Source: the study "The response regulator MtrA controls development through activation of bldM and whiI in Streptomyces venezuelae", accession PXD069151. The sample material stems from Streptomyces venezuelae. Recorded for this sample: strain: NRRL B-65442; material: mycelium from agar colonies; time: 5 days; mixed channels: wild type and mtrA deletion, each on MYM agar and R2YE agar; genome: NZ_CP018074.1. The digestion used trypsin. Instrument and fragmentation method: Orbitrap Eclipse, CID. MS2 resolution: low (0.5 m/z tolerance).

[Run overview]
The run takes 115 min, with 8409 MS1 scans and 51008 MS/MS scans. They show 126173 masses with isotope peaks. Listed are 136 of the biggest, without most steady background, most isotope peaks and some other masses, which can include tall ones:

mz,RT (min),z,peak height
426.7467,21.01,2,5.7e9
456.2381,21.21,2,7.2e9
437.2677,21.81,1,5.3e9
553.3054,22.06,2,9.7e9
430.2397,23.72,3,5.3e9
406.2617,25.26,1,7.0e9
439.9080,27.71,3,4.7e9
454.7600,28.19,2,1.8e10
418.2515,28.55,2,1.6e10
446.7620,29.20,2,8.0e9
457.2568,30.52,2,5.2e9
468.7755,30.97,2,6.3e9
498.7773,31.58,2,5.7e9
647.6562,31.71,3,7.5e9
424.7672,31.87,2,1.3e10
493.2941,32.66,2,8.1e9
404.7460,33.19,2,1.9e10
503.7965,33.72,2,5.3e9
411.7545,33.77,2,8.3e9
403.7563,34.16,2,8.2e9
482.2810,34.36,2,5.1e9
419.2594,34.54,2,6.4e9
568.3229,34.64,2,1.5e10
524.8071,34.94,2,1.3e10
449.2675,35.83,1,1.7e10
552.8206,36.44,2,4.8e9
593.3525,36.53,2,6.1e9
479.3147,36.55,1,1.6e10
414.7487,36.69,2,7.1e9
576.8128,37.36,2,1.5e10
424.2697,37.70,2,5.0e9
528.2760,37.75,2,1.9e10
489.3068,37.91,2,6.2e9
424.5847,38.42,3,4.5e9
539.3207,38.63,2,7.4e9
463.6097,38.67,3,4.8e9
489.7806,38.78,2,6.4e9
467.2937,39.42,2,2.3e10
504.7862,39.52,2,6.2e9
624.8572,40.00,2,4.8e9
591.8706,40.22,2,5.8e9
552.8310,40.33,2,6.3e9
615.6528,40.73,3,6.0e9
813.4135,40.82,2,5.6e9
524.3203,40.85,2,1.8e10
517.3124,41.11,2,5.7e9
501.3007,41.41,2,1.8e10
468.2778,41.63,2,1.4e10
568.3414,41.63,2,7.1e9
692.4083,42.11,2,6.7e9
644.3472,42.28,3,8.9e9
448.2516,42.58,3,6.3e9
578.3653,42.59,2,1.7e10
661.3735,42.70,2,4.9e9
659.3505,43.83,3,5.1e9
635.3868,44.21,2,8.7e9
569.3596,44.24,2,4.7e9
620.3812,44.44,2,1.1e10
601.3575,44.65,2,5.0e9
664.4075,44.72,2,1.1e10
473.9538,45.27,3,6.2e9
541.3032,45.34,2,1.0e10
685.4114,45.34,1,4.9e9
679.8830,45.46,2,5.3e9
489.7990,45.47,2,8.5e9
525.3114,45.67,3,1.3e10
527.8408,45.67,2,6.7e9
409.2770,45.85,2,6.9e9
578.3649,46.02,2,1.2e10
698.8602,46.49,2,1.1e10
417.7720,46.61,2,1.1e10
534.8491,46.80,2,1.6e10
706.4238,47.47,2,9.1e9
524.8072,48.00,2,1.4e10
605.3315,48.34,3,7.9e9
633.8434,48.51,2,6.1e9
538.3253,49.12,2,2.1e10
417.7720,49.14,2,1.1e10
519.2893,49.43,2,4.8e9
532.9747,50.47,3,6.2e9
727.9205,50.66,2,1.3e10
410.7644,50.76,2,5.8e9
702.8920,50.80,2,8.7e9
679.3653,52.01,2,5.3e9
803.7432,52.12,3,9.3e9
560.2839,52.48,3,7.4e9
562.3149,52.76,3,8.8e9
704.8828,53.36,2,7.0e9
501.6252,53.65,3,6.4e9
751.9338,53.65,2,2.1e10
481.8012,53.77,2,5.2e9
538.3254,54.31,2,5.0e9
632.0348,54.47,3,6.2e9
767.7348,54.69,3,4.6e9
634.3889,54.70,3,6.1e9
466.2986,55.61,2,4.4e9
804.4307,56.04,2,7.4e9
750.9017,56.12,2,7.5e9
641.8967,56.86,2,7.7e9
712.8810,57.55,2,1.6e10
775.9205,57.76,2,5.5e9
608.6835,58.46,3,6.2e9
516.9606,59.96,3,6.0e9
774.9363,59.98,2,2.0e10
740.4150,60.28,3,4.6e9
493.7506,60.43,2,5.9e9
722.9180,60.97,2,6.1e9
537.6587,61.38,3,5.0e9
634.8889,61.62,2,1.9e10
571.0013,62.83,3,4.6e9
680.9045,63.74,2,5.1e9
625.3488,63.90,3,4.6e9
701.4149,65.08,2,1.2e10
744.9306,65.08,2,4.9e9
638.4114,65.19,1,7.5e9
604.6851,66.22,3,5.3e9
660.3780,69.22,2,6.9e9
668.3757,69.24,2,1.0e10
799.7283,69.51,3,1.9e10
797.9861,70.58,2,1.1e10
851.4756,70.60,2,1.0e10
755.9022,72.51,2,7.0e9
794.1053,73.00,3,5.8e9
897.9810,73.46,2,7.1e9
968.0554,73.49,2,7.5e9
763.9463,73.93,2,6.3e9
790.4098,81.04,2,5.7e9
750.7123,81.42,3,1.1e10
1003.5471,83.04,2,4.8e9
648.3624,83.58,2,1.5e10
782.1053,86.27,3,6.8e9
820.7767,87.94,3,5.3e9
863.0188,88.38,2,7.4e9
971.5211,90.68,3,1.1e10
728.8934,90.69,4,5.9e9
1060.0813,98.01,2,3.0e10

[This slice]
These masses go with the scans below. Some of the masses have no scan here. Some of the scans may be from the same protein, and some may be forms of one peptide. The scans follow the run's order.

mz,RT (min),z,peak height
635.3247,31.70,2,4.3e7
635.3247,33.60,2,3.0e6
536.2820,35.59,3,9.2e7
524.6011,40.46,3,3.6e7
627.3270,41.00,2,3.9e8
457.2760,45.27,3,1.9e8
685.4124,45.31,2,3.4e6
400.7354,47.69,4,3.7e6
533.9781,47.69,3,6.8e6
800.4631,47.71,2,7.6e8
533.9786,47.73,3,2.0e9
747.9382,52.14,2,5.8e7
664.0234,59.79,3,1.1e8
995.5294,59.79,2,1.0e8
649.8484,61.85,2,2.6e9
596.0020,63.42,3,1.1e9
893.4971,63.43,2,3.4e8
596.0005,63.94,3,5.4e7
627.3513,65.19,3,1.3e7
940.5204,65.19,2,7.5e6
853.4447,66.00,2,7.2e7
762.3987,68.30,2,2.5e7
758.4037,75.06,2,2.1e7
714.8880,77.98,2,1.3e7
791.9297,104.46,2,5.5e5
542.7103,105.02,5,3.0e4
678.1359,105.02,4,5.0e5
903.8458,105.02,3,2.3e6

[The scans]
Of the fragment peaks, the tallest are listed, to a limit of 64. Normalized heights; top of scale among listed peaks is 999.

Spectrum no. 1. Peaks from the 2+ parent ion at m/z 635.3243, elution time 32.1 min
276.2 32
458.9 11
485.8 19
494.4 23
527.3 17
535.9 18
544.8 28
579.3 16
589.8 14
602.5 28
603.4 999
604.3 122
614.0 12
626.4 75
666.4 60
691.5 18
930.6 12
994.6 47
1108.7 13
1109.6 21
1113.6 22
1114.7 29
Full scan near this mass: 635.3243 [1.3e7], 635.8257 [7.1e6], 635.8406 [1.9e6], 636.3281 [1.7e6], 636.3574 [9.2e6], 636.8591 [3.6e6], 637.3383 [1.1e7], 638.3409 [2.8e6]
Candidate: [TMTpro]-M[Oxidation]VDAQETR (confidence 35%)
From: DNA topoisomerase 1 (topA, A0A5P2AUA5), if the peptide is right
Identified fragments: 276.2 [y2]; 666.4 [b3]; 994.6 [b6]; 626.4 [prec-H2O²⁺]

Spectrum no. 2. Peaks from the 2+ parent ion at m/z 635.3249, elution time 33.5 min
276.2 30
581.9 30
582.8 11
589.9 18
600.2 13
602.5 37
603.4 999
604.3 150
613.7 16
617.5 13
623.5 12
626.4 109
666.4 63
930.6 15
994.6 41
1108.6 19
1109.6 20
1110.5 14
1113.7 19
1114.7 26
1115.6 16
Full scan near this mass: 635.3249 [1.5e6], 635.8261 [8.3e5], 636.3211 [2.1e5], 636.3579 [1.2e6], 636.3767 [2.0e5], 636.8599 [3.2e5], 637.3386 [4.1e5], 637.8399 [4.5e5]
Candidate: [TMTpro]-M[Oxidation]VDAQETR (confidence 40%)
From: DNA topoisomerase 1 (topA, A0A5P2AUA5), if the peptide is right
Identified fragments: 276.2 [y2]; 666.4 [b3]; 994.6 [b6]; 626.4 [prec-H2O²⁺]

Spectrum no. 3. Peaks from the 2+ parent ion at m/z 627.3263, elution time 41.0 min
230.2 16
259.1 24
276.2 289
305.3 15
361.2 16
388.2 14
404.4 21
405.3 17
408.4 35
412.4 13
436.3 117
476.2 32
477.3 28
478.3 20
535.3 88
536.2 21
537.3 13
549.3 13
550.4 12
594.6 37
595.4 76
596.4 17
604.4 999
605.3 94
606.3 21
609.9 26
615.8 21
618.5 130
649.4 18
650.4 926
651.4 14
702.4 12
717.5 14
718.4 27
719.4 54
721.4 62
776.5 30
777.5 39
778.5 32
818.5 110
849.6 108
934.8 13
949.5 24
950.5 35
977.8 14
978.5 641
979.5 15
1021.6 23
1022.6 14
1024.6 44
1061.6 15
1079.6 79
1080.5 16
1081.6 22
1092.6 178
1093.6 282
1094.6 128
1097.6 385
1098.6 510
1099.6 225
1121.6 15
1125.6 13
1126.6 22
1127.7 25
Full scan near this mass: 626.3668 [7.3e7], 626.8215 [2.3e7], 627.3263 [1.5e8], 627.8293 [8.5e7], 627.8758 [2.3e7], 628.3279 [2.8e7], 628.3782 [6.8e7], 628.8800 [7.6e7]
Candidate: [TMTpro]-MVDAQETR (confidence 98%)
From: DNA topoisomerase 1 (topA, A0A5P2AUA5)
Identified fragments: 276.2 [y2]; 604.4 [y5]; 719.4 [y6]; 818.5 [y7]; 436.3 [b1]; 535.3 [b2]; 650.4 [b3]; 721.4 [b4]; 849.6 [b5]; 978.5 [b6]; 1079.6 [b7]; 259.1 [y2-NH3]; 408.4 [a1]; 950.5 [a6]; 618.5 [prec-H2O²⁺]; 536.2 [b2 isotope]; 605.3 [y5 isotope]; 651.4 [b3 isotope]; 979.5 [b6 isotope]; 1080.5 [b7 isotope]

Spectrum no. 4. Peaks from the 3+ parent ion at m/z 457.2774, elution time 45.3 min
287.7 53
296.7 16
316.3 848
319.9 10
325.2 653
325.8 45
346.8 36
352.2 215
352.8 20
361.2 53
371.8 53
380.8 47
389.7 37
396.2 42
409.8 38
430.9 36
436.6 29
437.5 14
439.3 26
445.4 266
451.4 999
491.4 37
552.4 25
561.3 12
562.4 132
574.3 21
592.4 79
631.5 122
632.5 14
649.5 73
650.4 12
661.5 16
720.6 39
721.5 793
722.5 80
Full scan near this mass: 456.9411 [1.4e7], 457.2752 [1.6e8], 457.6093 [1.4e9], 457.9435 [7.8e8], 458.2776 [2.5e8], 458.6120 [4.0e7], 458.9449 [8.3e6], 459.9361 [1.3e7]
Candidate: [TMTpro]-SVTEPTK[TMTpro] (confidence 99%)
From: DUF4097 domain-containing protein (DEJ46_12710, A0A5P2AUH1)
Identified fragments: 451.4 [y1]; 552.4 [y2]; 649.5 [y3]; 325.2 [y3²⁺]; 389.7 [y4²⁺]; 491.4 [b2]; 592.4 [b3]; 721.5 [b4]; 361.2 [b4²⁺]; 409.8 [b5²⁺]; 631.5 [y3-H2O]; 380.8 [y4-H2O²⁺]; 574.3 [b3-H2O]; 352.2 [b4-H2O²⁺]; 632.5 [y3-H2O isotope]; 650.4 [y3 isotope]; 722.5 [b4 isotope]

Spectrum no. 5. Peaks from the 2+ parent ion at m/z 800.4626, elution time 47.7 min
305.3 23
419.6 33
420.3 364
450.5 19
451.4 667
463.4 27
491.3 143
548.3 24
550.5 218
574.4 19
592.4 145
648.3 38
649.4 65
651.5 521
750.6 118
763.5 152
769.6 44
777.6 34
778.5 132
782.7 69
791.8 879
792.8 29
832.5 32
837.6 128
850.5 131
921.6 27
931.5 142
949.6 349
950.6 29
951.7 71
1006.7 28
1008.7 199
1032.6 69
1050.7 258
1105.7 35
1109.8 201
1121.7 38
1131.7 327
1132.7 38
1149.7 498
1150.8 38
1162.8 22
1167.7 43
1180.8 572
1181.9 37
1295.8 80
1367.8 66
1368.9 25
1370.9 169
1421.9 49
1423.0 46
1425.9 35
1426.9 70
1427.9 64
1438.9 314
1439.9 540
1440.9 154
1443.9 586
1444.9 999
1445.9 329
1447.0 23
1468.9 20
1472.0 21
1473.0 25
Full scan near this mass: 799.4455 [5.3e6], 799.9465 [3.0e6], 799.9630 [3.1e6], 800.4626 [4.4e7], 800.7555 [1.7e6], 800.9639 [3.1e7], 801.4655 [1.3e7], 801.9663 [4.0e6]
Candidate: [TMTpro]-DATGNSVTVK[TMTpro] (confidence 99%)
From: DNA topoisomerase 1 (topA, A0A5P2AUA5)
Identified fragments: 451.4 [y1]; 550.5 [y2]; 651.5 [y3]; 750.6 [y4]; 837.6 [y5]; 951.7 [y6]; 1008.7 [y7]; 1109.8 [y8]; 1180.8 [y9]; 420.3 [b1]; 491.3 [b2]; 592.4 [b3]; 649.4 [b4]; 763.5 [b5]; 850.5 [b6]; 949.6 [b7]; 1050.7 [b8]; 1149.7 [b9]; 1162.8 [y9-H2O]; 574.4 [b3-H2O]; 832.5 [b6-H2O]; 931.5 [b7-H2O]; 1032.6 [b8-H2O]; 1131.7 [b9-H2O]; 463.4 [a2]; 921.6 [a7]; 1121.7 [a9]; 791.8 [prec-H2O²⁺]; 950.6 [b7 isotope]; 1150.8 [b9 isotope]; 1181.9 [y9 isotope]

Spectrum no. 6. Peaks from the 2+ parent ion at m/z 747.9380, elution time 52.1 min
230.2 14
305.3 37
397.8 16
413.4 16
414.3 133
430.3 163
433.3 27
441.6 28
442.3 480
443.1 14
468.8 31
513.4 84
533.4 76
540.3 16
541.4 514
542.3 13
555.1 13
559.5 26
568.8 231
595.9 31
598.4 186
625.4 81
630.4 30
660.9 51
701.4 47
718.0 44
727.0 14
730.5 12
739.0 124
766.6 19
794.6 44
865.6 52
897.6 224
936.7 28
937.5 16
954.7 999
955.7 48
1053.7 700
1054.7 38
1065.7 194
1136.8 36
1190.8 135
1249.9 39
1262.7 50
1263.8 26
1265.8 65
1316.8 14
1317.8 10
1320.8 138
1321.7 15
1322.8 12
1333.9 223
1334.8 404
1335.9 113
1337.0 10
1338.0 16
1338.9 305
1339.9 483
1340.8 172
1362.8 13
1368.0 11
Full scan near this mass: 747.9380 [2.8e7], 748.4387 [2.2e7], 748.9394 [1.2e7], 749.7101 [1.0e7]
Candidate: [TMTpro]-HVGPVAAEALAR (confidence 99%)
From: DNA ligase (ligA, A0A5P2DNZ0)
Identified fragments: 430.3 [y4]; 559.5 [y5]; 630.4 [y6]; 701.4 [y7]; 897.6 [y9]; 954.7 [y10]; 1053.7 [y11]; 442.3 [b1]; 541.4 [b2]; 598.4 [b3]; 794.6 [b5]; 865.6 [b6]; 1065.7 [b8]; 533.4 [b8²⁺]; 1136.8 [b9]; 568.8 [b9²⁺]; 1249.9 [b10]; 625.4 [b10²⁺]; 1320.8 [b11]; 660.9 [b11²⁺]; 414.3 [a1]; 513.4 [a2]; 739.0 [prec-H2O²⁺]; 542.3 [b2 isotope]; 955.7 [y10 isotope]; 1054.7 [y11 isotope]; 1321.7 [b11 isotope]

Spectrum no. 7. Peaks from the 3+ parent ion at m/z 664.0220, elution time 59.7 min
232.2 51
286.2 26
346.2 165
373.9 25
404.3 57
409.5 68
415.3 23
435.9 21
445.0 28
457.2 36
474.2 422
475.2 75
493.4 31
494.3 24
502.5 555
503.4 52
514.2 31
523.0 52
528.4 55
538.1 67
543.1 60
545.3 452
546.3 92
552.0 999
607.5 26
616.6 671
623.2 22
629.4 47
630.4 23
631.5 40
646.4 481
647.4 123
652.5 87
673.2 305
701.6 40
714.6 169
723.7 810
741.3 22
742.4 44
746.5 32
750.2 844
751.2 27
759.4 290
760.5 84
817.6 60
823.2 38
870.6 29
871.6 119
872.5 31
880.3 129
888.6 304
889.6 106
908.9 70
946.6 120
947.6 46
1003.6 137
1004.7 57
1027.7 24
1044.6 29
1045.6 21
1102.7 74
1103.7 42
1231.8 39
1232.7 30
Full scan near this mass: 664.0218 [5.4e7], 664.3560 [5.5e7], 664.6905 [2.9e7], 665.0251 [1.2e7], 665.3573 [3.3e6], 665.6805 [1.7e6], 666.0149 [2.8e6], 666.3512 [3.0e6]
Candidate: [TMTpro]-VVGADAEGVEITAQNGR (confidence 99%)
From: DNA topoisomerase 1 (topA, A0A5P2AUA5)
Identified fragments: 232.2 [y2]; 346.2 [y3]; 474.2 [y4]; 545.3 [y5]; 646.4 [y6]; 759.4 [y7]; 888.6 [y8]; 445.0 [y8²⁺]; 1044.6 [y10]; 523.0 [y10²⁺]; 404.3 [b1]; 631.5 [b4]; 746.5 [b5]; 817.6 [b6]; 946.6 [b7]; 1003.6 [b8]; 502.5 [b8²⁺]; 1102.7 [b9]; 552.0 [b9²⁺]; 1231.8 [b10]; 616.6 [b10²⁺]; 673.2 [b11²⁺]; 723.7 [b12²⁺]; 823.2 [b14²⁺]; 880.3 [b15²⁺]; 629.4 [y6-NH3]; 742.4 [y7-NH3]; 493.4 [b8-H2O²⁺]; 714.6 [b12-H2O²⁺]; 750.2 [b13-H2O²⁺]; 475.2 [y4 isotope]; 546.3 [y5 isotope]; 630.4 [y6-NH3 isotope]; 647.4 [y6 isotope]; 760.5 [y7 isotope]; 889.6 [y8 isotope]; 947.6 [b7 isotope]; 1004.7 [b8 isotope]; 1045.6 [y10 isotope]; 1103.7 [b9 isotope]; 1232.7 [b10 isotope]

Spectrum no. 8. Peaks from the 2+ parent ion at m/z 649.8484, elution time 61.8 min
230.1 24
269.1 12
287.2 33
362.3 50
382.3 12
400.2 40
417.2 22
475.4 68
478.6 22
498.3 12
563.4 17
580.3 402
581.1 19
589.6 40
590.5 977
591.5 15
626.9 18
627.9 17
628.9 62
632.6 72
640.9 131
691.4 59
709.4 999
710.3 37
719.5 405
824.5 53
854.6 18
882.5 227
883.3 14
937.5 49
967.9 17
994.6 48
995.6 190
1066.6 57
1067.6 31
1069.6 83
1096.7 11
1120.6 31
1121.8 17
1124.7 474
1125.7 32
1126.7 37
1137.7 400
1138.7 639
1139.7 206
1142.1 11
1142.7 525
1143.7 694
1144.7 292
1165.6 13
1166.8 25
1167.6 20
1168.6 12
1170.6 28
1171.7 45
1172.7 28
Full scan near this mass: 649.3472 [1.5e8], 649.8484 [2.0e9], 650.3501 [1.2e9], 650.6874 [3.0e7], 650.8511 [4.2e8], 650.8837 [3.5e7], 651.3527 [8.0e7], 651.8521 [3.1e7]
Candidate: [TMTpro]-GIDEYLER (confidence 50%) / [TMTpro]-GLDEYLER (confidence 50%)
Mass alone cannot separate the I and L versions.
From: Glycerophosphodiester phosphodiesterase (DEJ47_15755, A0A5P2BB32)
Identified fragments under the best match: 417.2 [y3]; 580.3 [y4]; 709.4 [y5]; 824.5 [y6]; 937.5 [y7]; 362.3 [b1]; 475.4 [b2]; 590.5 [b3]; 719.5 [b4]; 882.5 [b5]; 995.6 [b6]; 1124.7 [b7]; 287.2 [y2-NH3]; 400.2 [y3-NH3]; 691.4 [y5-H2O]; 640.9 [prec-H2O²⁺]; 591.5 [b3 isotope]; 710.3 [y5 isotope]; 1125.7 [b7 isotope]

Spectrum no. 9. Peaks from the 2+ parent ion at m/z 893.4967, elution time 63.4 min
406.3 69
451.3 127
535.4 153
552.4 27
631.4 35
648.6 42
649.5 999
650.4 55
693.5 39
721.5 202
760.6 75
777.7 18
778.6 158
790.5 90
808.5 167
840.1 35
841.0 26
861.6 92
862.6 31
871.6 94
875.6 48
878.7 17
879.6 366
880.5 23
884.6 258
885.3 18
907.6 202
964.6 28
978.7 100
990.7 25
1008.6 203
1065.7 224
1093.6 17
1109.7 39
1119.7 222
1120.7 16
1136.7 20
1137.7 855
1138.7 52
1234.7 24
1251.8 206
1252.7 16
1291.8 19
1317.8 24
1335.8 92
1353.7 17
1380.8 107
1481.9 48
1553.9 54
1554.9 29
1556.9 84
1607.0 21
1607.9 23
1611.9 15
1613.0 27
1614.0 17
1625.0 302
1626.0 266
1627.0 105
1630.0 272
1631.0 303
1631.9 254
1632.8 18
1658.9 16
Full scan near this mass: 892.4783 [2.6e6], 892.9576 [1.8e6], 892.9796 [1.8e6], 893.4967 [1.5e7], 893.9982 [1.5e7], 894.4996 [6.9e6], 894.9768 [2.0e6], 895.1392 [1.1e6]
Relative to scan 4, this peptide measures about 416.17 Da heavier. Recurring here: scan 4's y1, y2 and y3. Shifted by that mass: scan 4's b2 to 907.6 (b5 here), b3 to 1008.6 (b6 here), b4 to 1137.7 (b7 here).
Candidate: [TMTpro]-TEWSVTEPTK[TMTpro] (confidence 99%)
From: DUF4097 domain-containing protein (DEJ46_12710, A0A5P2AUH1)
Identified fragments: 451.3 [y1]; 552.4 [y2]; 649.5 [y3]; 778.6 [y4]; 879.6 [y5]; 978.7 [y6]; 1065.7 [y7]; 1251.8 [y8]; 1380.8 [y9]; 406.3 [b1]; 535.4 [b2]; 721.5 [b3]; 808.5 [b4]; 907.6 [b5]; 1008.6 [b6]; 1137.7 [b7]; 1335.8 [b9]; 631.4 [y3-H2O]; 760.6 [y4-H2O]; 861.6 [y5-H2O]; 790.5 [b4-H2O]; 990.7 [b6-H2O]; 1119.7 [b7-H2O]; 1317.8 [b9-H2O]; 693.5 [a3]; 1109.7 [a7]; 884.6 [prec-H2O²⁺]; 650.4 [y3 isotope]; 880.5 [y5 isotope]; 1120.7 [b7-H2O isotope]; 1138.7 [b7 isotope]; 1252.7 [y8 isotope]

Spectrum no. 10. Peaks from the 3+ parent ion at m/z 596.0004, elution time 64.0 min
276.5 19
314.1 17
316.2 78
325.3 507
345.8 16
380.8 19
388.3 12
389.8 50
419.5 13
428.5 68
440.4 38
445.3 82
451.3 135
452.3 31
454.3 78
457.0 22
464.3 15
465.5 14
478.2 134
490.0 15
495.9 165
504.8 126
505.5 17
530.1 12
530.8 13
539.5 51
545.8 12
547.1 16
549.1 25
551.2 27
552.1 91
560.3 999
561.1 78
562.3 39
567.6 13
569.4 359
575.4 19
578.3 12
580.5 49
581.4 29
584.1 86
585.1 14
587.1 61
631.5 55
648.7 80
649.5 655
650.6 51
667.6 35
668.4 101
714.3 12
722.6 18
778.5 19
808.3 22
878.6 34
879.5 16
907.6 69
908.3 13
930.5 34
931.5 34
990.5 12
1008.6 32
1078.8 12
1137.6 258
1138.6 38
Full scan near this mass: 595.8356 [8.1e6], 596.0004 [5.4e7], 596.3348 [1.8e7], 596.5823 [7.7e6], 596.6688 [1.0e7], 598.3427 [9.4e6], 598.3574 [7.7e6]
Same neutral mass as scan 9, in a different charge state. The peaks in common include scan 9's b4, b5, b6, b7, y1 and y3.
Candidate: [TMTpro]-TEWSVTEPTK[TMTpro] (confidence 99%)
From: DUF4097 domain-containing protein (DEJ46_12710, A0A5P2AUH1)
Identified fragments: 451.3 [y1]; 649.5 [y3]; 325.3 [y3²⁺]; 389.8 [y4²⁺]; 440.4 [y5²⁺]; 808.3 [b4]; 907.6 [b5]; 454.3 [b5²⁺]; 1008.6 [b6]; 504.8 [b6²⁺]; 1137.6 [b7]; 569.4 [b7²⁺]; 668.4 [b9²⁺]; 631.5 [y3-H2O]; 445.3 [b5-H2O²⁺]; 495.9 [b6-H2O²⁺]; 560.3 [b7-H2O²⁺]; 452.3 [y1 isotope]; 650.6 [y3 isotope]; 1138.6 [b7 isotope]

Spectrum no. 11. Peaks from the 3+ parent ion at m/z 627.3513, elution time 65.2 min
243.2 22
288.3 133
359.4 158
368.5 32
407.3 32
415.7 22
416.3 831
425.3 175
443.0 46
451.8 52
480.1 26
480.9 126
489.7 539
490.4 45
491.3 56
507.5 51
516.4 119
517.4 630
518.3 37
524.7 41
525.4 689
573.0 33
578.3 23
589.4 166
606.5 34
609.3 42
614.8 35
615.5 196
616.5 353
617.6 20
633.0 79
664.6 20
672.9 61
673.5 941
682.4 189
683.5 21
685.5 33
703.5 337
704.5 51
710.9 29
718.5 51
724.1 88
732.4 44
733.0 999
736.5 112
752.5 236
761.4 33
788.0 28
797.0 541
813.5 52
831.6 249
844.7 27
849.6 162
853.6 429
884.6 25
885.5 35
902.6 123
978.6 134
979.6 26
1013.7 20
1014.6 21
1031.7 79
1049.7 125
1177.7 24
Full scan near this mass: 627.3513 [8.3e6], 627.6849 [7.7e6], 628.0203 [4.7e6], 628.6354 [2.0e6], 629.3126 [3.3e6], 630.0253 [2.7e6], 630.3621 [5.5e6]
Candidate: [TMTpro]-TVSGSLEAQSVTGALR (confidence 99%)
From: DUF4097 domain-containing protein (DEJ46_12710, A0A5P2AUH1)
Identified fragments: 288.3 [y2]; 359.4 [y3]; 416.3 [y4]; 517.4 [y5]; 616.5 [y6]; 703.5 [y7]; 831.6 [y8]; 902.6 [y9]; 451.8 [y9²⁺]; 573.0 [y11²⁺]; 736.5 [b5]; 849.6 [b6]; 425.3 [b6²⁺]; 978.6 [b7]; 1049.7 [b8]; 525.4 [b8²⁺]; 1177.7 [b9]; 589.4 [b9²⁺]; 633.0 [b10²⁺]; 682.4 [b11²⁺]; 733.0 [b12²⁺]; 797.0 [b14²⁺]; 853.6 [b15²⁺]; 685.5 [y7-H2O]; 813.5 [y8-H2O]; 884.6 [y9-H2O]; 1014.6 [y10-NH3]; 718.5 [b5-H2O]; 673.5 [b11-H2O²⁺]; 724.1 [b12-H2O²⁺]; 752.5 [b13-H2O²⁺]; 788.0 [b14-H2O²⁺]; 844.7 [b15-H2O²⁺]; 516.4 [y10²⁺ or b8-H2O²⁺]; 518.3 [y5 isotope]; 617.6 [y6 isotope]; 704.5 [y7 isotope]; 979.6 [b7 isotope]

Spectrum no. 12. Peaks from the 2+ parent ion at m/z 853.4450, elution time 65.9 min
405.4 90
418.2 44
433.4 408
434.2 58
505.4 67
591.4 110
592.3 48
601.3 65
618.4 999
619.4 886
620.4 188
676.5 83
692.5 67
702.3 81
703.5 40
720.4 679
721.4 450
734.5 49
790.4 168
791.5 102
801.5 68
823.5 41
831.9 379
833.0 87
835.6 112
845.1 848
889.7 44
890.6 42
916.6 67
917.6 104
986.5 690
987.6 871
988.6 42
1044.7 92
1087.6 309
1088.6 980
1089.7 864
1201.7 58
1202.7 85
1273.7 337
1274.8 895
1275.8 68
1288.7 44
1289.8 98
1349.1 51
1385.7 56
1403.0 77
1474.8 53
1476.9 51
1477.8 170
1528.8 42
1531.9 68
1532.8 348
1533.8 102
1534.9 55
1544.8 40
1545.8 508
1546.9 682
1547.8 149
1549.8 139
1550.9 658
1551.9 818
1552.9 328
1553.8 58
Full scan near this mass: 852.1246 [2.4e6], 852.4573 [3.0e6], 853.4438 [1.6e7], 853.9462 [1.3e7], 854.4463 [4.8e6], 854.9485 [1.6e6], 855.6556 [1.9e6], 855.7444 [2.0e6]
Candidate: [TMTpro]-QWTPVGDLSGGER (confidence 99%)
From: Glycerophosphodiester phosphodiesterase (DEJ47_15755, A0A5P2BB32)
Identified fragments: 418.2 [y4]; 505.4 [y5]; 618.4 [y6]; 790.4 [y8]; 986.5 [y10]; 1087.6 [y11]; 1273.7 [y12]; 433.4 [b1]; 720.4 [b3]; 916.6 [b5]; 1088.6 [b7]; 1201.7 [b8]; 1288.7 [b9]; 1403.0 [b11]; 1531.9 [b12]; 1385.7 [b11-NH3]; 405.4 [a1]; 591.4 [a2]; 692.5 [a3]; 434.2 [b1 isotope]; 791.5 [y8 isotope]

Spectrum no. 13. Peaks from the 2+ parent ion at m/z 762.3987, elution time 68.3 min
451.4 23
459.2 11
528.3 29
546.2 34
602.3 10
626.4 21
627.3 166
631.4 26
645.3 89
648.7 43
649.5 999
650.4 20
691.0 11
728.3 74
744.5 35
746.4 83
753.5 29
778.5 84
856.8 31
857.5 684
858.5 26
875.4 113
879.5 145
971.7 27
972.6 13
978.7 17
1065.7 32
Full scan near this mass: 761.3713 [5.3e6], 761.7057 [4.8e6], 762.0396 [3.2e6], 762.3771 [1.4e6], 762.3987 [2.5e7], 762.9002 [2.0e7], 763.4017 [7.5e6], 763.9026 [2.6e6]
Compared with scan 9, the neutral mass is about 262.20 Da lighter. The peaks in common include scan 9's y1, y3, y4, y5, y6 and y7. Moved by the same mass: scan 9's b3 to 459.2, b4 to 546.2, b5 to 645.3, b6 to 746.4, b7 to 875.4.
Candidate: [Acetyl]-TEWSVTEPTK[TMTpro] (confidence 99%)
From: DUF4097 domain-containing protein (DEJ46_12710, A0A5P2AUH1)
Identified fragments: 451.4 [y1]; 649.5 [y3]; 778.5 [y4]; 879.5 [y5]; 978.7 [y6]; 1065.7 [y7]; 626.4 [y8²⁺]; 459.2 [b3]; 546.2 [b4]; 645.3 [b5]; 746.4 [b6]; 875.4 [b7]; 631.4 [y3-H2O]; 528.3 [b4-H2O]; 627.3 [b5-H2O]; 728.3 [b6-H2O]; 857.5 [b7-H2O]; 753.5 [prec-H2O²⁺]; 650.4 [y3 isotope]

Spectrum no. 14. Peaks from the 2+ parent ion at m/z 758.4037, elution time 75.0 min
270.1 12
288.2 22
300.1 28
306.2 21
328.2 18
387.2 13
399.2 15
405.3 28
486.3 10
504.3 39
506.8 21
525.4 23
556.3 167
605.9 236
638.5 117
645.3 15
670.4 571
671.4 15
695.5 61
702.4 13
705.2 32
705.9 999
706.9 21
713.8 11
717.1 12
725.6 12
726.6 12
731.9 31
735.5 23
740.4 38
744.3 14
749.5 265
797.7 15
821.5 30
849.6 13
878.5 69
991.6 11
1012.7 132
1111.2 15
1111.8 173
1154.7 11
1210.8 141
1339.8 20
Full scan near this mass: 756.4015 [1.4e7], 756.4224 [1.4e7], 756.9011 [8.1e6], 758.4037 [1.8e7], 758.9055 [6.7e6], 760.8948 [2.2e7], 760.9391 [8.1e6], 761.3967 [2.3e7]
Candidate: [TMTpro]-GYLGPGYVVEAS (confidence 99%)
From: DNA topoisomerase 1 (topA, A0A5P2AUA5)
Identified fragments: 306.2 [y3]; 405.3 [y4]; 504.3 [y5]; 821.5 [y8]; 878.5 [y9]; 525.4 [b2]; 638.5 [b3]; 695.5 [b4]; 849.6 [b6]; 1012.7 [b7]; 1111.8 [b8]; 1210.8 [b9]; 1339.8 [b10]; 288.2 [y3-H2O]; 749.5 [prec-H2O²⁺]

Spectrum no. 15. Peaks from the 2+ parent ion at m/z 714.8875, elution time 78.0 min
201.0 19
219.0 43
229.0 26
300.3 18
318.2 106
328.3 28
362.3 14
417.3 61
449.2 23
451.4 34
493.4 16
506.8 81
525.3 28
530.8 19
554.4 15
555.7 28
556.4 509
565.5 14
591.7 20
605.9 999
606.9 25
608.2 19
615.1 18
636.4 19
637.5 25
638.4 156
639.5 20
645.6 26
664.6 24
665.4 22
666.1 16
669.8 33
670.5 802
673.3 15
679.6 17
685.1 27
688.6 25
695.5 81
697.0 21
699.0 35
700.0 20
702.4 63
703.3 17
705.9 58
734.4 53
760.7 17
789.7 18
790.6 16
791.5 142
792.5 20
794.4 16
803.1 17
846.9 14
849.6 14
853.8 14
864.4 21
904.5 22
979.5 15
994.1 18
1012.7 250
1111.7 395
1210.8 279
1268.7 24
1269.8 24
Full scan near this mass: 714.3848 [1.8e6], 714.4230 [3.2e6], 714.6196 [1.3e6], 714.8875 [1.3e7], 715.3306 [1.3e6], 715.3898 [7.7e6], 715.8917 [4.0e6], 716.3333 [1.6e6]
Relative to scan 14, the neutral mass is about 87.03 Da lighter. The peaks in common include scan 14's b2, b3, b4, b6, b7, b8 and b9. Moved by the same mass: that scan's y3 to 219.0 (y2 here), y4 to 318.2 (y3 here), y5 to 417.3 (y4 here), y8 to 734.4 (y7 here), y9 to 791.5 (y8 here).
Candidate: [TMTpro]-GYLGPGYVVEA (confidence 99%)
From: DNA topoisomerase 1 (topA, A0A5P2AUA5)
Identified fragments: 219.0 [y2]; 318.2 [y3]; 417.3 [y4]; 637.5 [y6]; 734.4 [y7]; 791.5 [y8]; 904.5 [y9]; 525.3 [b2]; 638.4 [b3]; 695.5 [b4]; 849.6 [b6]; 1012.7 [b7]; 1111.7 [b8]; 1210.8 [b9]; 705.9 [prec-H2O²⁺]; 639.5 [b3 isotope]

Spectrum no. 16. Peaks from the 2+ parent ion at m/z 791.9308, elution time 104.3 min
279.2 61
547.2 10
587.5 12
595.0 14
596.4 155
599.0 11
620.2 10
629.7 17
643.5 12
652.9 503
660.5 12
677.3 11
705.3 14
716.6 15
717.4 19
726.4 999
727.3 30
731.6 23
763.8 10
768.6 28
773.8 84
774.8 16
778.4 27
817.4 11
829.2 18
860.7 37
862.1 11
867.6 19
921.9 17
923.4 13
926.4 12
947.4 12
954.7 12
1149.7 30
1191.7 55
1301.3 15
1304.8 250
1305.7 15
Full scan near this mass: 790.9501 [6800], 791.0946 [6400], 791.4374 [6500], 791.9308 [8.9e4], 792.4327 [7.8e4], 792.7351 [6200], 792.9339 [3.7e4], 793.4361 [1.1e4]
Candidate: [TMTpro]-ELLAESDELFL (confidence 90%)
From: DNA topoisomerase 1 (topA, A0A5P2AUA5)
Identified fragments: 279.2 [y2]; 1149.7 [y10]; 731.6 [b4]; 860.7 [b5]; 1191.7 [b8]; 1304.8 [b9]; 1305.7 [b9 isotope]

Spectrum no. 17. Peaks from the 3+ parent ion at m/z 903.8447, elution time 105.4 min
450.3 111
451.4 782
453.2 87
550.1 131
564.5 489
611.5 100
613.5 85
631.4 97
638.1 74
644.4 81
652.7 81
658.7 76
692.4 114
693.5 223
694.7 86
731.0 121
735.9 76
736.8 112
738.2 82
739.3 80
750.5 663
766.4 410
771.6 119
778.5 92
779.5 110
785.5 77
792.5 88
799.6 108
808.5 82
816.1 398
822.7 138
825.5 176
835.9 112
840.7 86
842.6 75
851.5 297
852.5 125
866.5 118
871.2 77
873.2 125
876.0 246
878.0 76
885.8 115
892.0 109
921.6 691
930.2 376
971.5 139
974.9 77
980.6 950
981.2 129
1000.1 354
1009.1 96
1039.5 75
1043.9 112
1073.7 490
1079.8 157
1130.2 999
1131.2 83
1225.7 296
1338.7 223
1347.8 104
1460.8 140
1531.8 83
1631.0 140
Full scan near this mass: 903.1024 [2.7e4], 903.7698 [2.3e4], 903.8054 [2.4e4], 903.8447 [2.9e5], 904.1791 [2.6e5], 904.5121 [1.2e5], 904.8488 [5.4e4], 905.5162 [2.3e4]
Candidate: [TMTpro]-FGAELVPDDIVAVDLTGEIK[TMTpro] (confidence 99%)
From: Thioredoxin reductase (trxB, A0A5P2BET2)
Identified fragments: 451.4 [y1]; 564.5 [y2]; 693.5 [y3]; 750.5 [y4]; 851.5 [y5]; 1079.8 [y7]; 921.6 [b6]; 1460.8 [b11]; 731.0 [b11²⁺]; 1531.8 [b12]; 766.4 [b12²⁺]; 1631.0 [b13]; 816.1 [b13²⁺]; 930.2 [b15²⁺]; 980.6 [b16²⁺]; 1009.1 [b17²⁺]; 1073.7 [b18²⁺]; 1000.1 [b17-H2O²⁺]; 694.7 [y3 isotope]; 852.5 [y5 isotope]

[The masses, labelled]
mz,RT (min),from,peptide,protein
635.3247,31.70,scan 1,[TMTpro]-M[Oxidation]VDAQETR (only a guess),"topA, if the peptide is right"
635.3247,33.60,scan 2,[TMTpro]-M[Oxidation]VDAQETR (only a guess),"topA, if the peptide is right"
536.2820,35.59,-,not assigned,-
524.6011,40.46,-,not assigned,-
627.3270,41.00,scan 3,[TMTpro]-MVDAQETR,topA
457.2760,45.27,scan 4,[TMTpro]-SVTEPTK[TMTpro],DUF4097 domain-containing protein (A0A5P2AUH1)
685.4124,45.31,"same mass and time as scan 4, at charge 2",[TMTpro]-SVTEPTK[TMTpro],DUF4097 domain-containing protein (A0A5P2AUH1)
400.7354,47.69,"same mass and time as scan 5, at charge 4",[TMTpro]-DATGNSVTVK[TMTpro],topA
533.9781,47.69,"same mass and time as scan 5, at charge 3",[TMTpro]-DATGNSVTVK[TMTpro],topA
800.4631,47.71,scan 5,[TMTpro]-DATGNSVTVK[TMTpro],topA
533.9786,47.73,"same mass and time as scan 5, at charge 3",[TMTpro]-DATGNSVTVK[TMTpro],topA
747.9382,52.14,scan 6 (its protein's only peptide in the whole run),[TMTpro]-HVGPVAAEALAR,ligA (rests on one peptide)
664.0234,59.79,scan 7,[TMTpro]-VVGADAEGVEITAQNGR,topA
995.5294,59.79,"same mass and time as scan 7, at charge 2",[TMTpro]-VVGADAEGVEITAQNGR,topA
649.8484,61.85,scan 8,[TMTpro]-GIDEYLER (I or L uncertain),Glycerophosphodiester phosphodiesterase (A0A5P2BB32)
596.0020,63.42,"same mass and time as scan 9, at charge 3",[TMTpro]-TEWSVTEPTK[TMTpro],DUF4097 domain-containing protein (A0A5P2AUH1)
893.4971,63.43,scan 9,[TMTpro]-TEWSVTEPTK[TMTpro],DUF4097 domain-containing protein (A0A5P2AUH1)
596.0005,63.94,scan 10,[TMTpro]-TEWSVTEPTK[TMTpro],DUF4097 domain-containing protein (A0A5P2AUH1)
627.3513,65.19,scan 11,[TMTpro]-TVSGSLEAQSVTGALR,DUF4097 domain-containing protein (A0A5P2AUH1)
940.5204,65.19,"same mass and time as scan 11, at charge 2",[TMTpro]-TVSGSLEAQSVTGALR,DUF4097 domain-containing protein (A0A5P2AUH1)
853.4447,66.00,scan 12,[TMTpro]-QWTPVGDLSGGER,Glycerophosphodiester phosphodiesterase (A0A5P2BB32)
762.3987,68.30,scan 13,[Acetyl]-TEWSVTEPTK[TMTpro],DUF4097 domain-containing protein (A0A5P2AUH1)
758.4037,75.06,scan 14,[TMTpro]-GYLGPGYVVEAS,topA
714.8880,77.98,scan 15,[TMTpro]-GYLGPGYVVEA,topA
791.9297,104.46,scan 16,[TMTpro]-ELLAESDELFL,topA
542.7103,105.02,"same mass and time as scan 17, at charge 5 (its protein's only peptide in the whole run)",[TMTpro]-FGAELVPDDIVAVDLTGEIK[TMTpro],trxB (rests on one peptide)
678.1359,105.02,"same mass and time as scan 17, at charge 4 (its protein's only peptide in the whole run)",[TMTpro]-FGAELVPDDIVAVDLTGEIK[TMTpro],trxB (rests on one peptide)
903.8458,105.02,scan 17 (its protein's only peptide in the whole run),[TMTpro]-FGAELVPDDIVAVDLTGEIK[TMTpro],trxB (rests on one peptide)

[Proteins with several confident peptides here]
- Scans 3, 5, 7, 14, 15 and 16: 6 peptides of DNA topoisomerase 1 (topA, A0A5P2AUA5). These scans cover residues 28-39, 91-101, 153-160, 421-430 and 768-784 of its 956 residues. Scans 1 and 2 may belong here too.
- Scans 4, 9, 10, 11 and 13: 3 peptides of DUF4097 domain-containing protein (DEJ46_12710, A0A5P2AUH1). These scans cover residues 2-11 and 138-153 of its 298 residues.
- Scans 8 and 12: 2 peptides of Glycerophosphodiester phosphodiesterase (DEJ47_15755, A0A5P2BB32). These scans cover residues 412-424 and 500-507 of its 606 residues.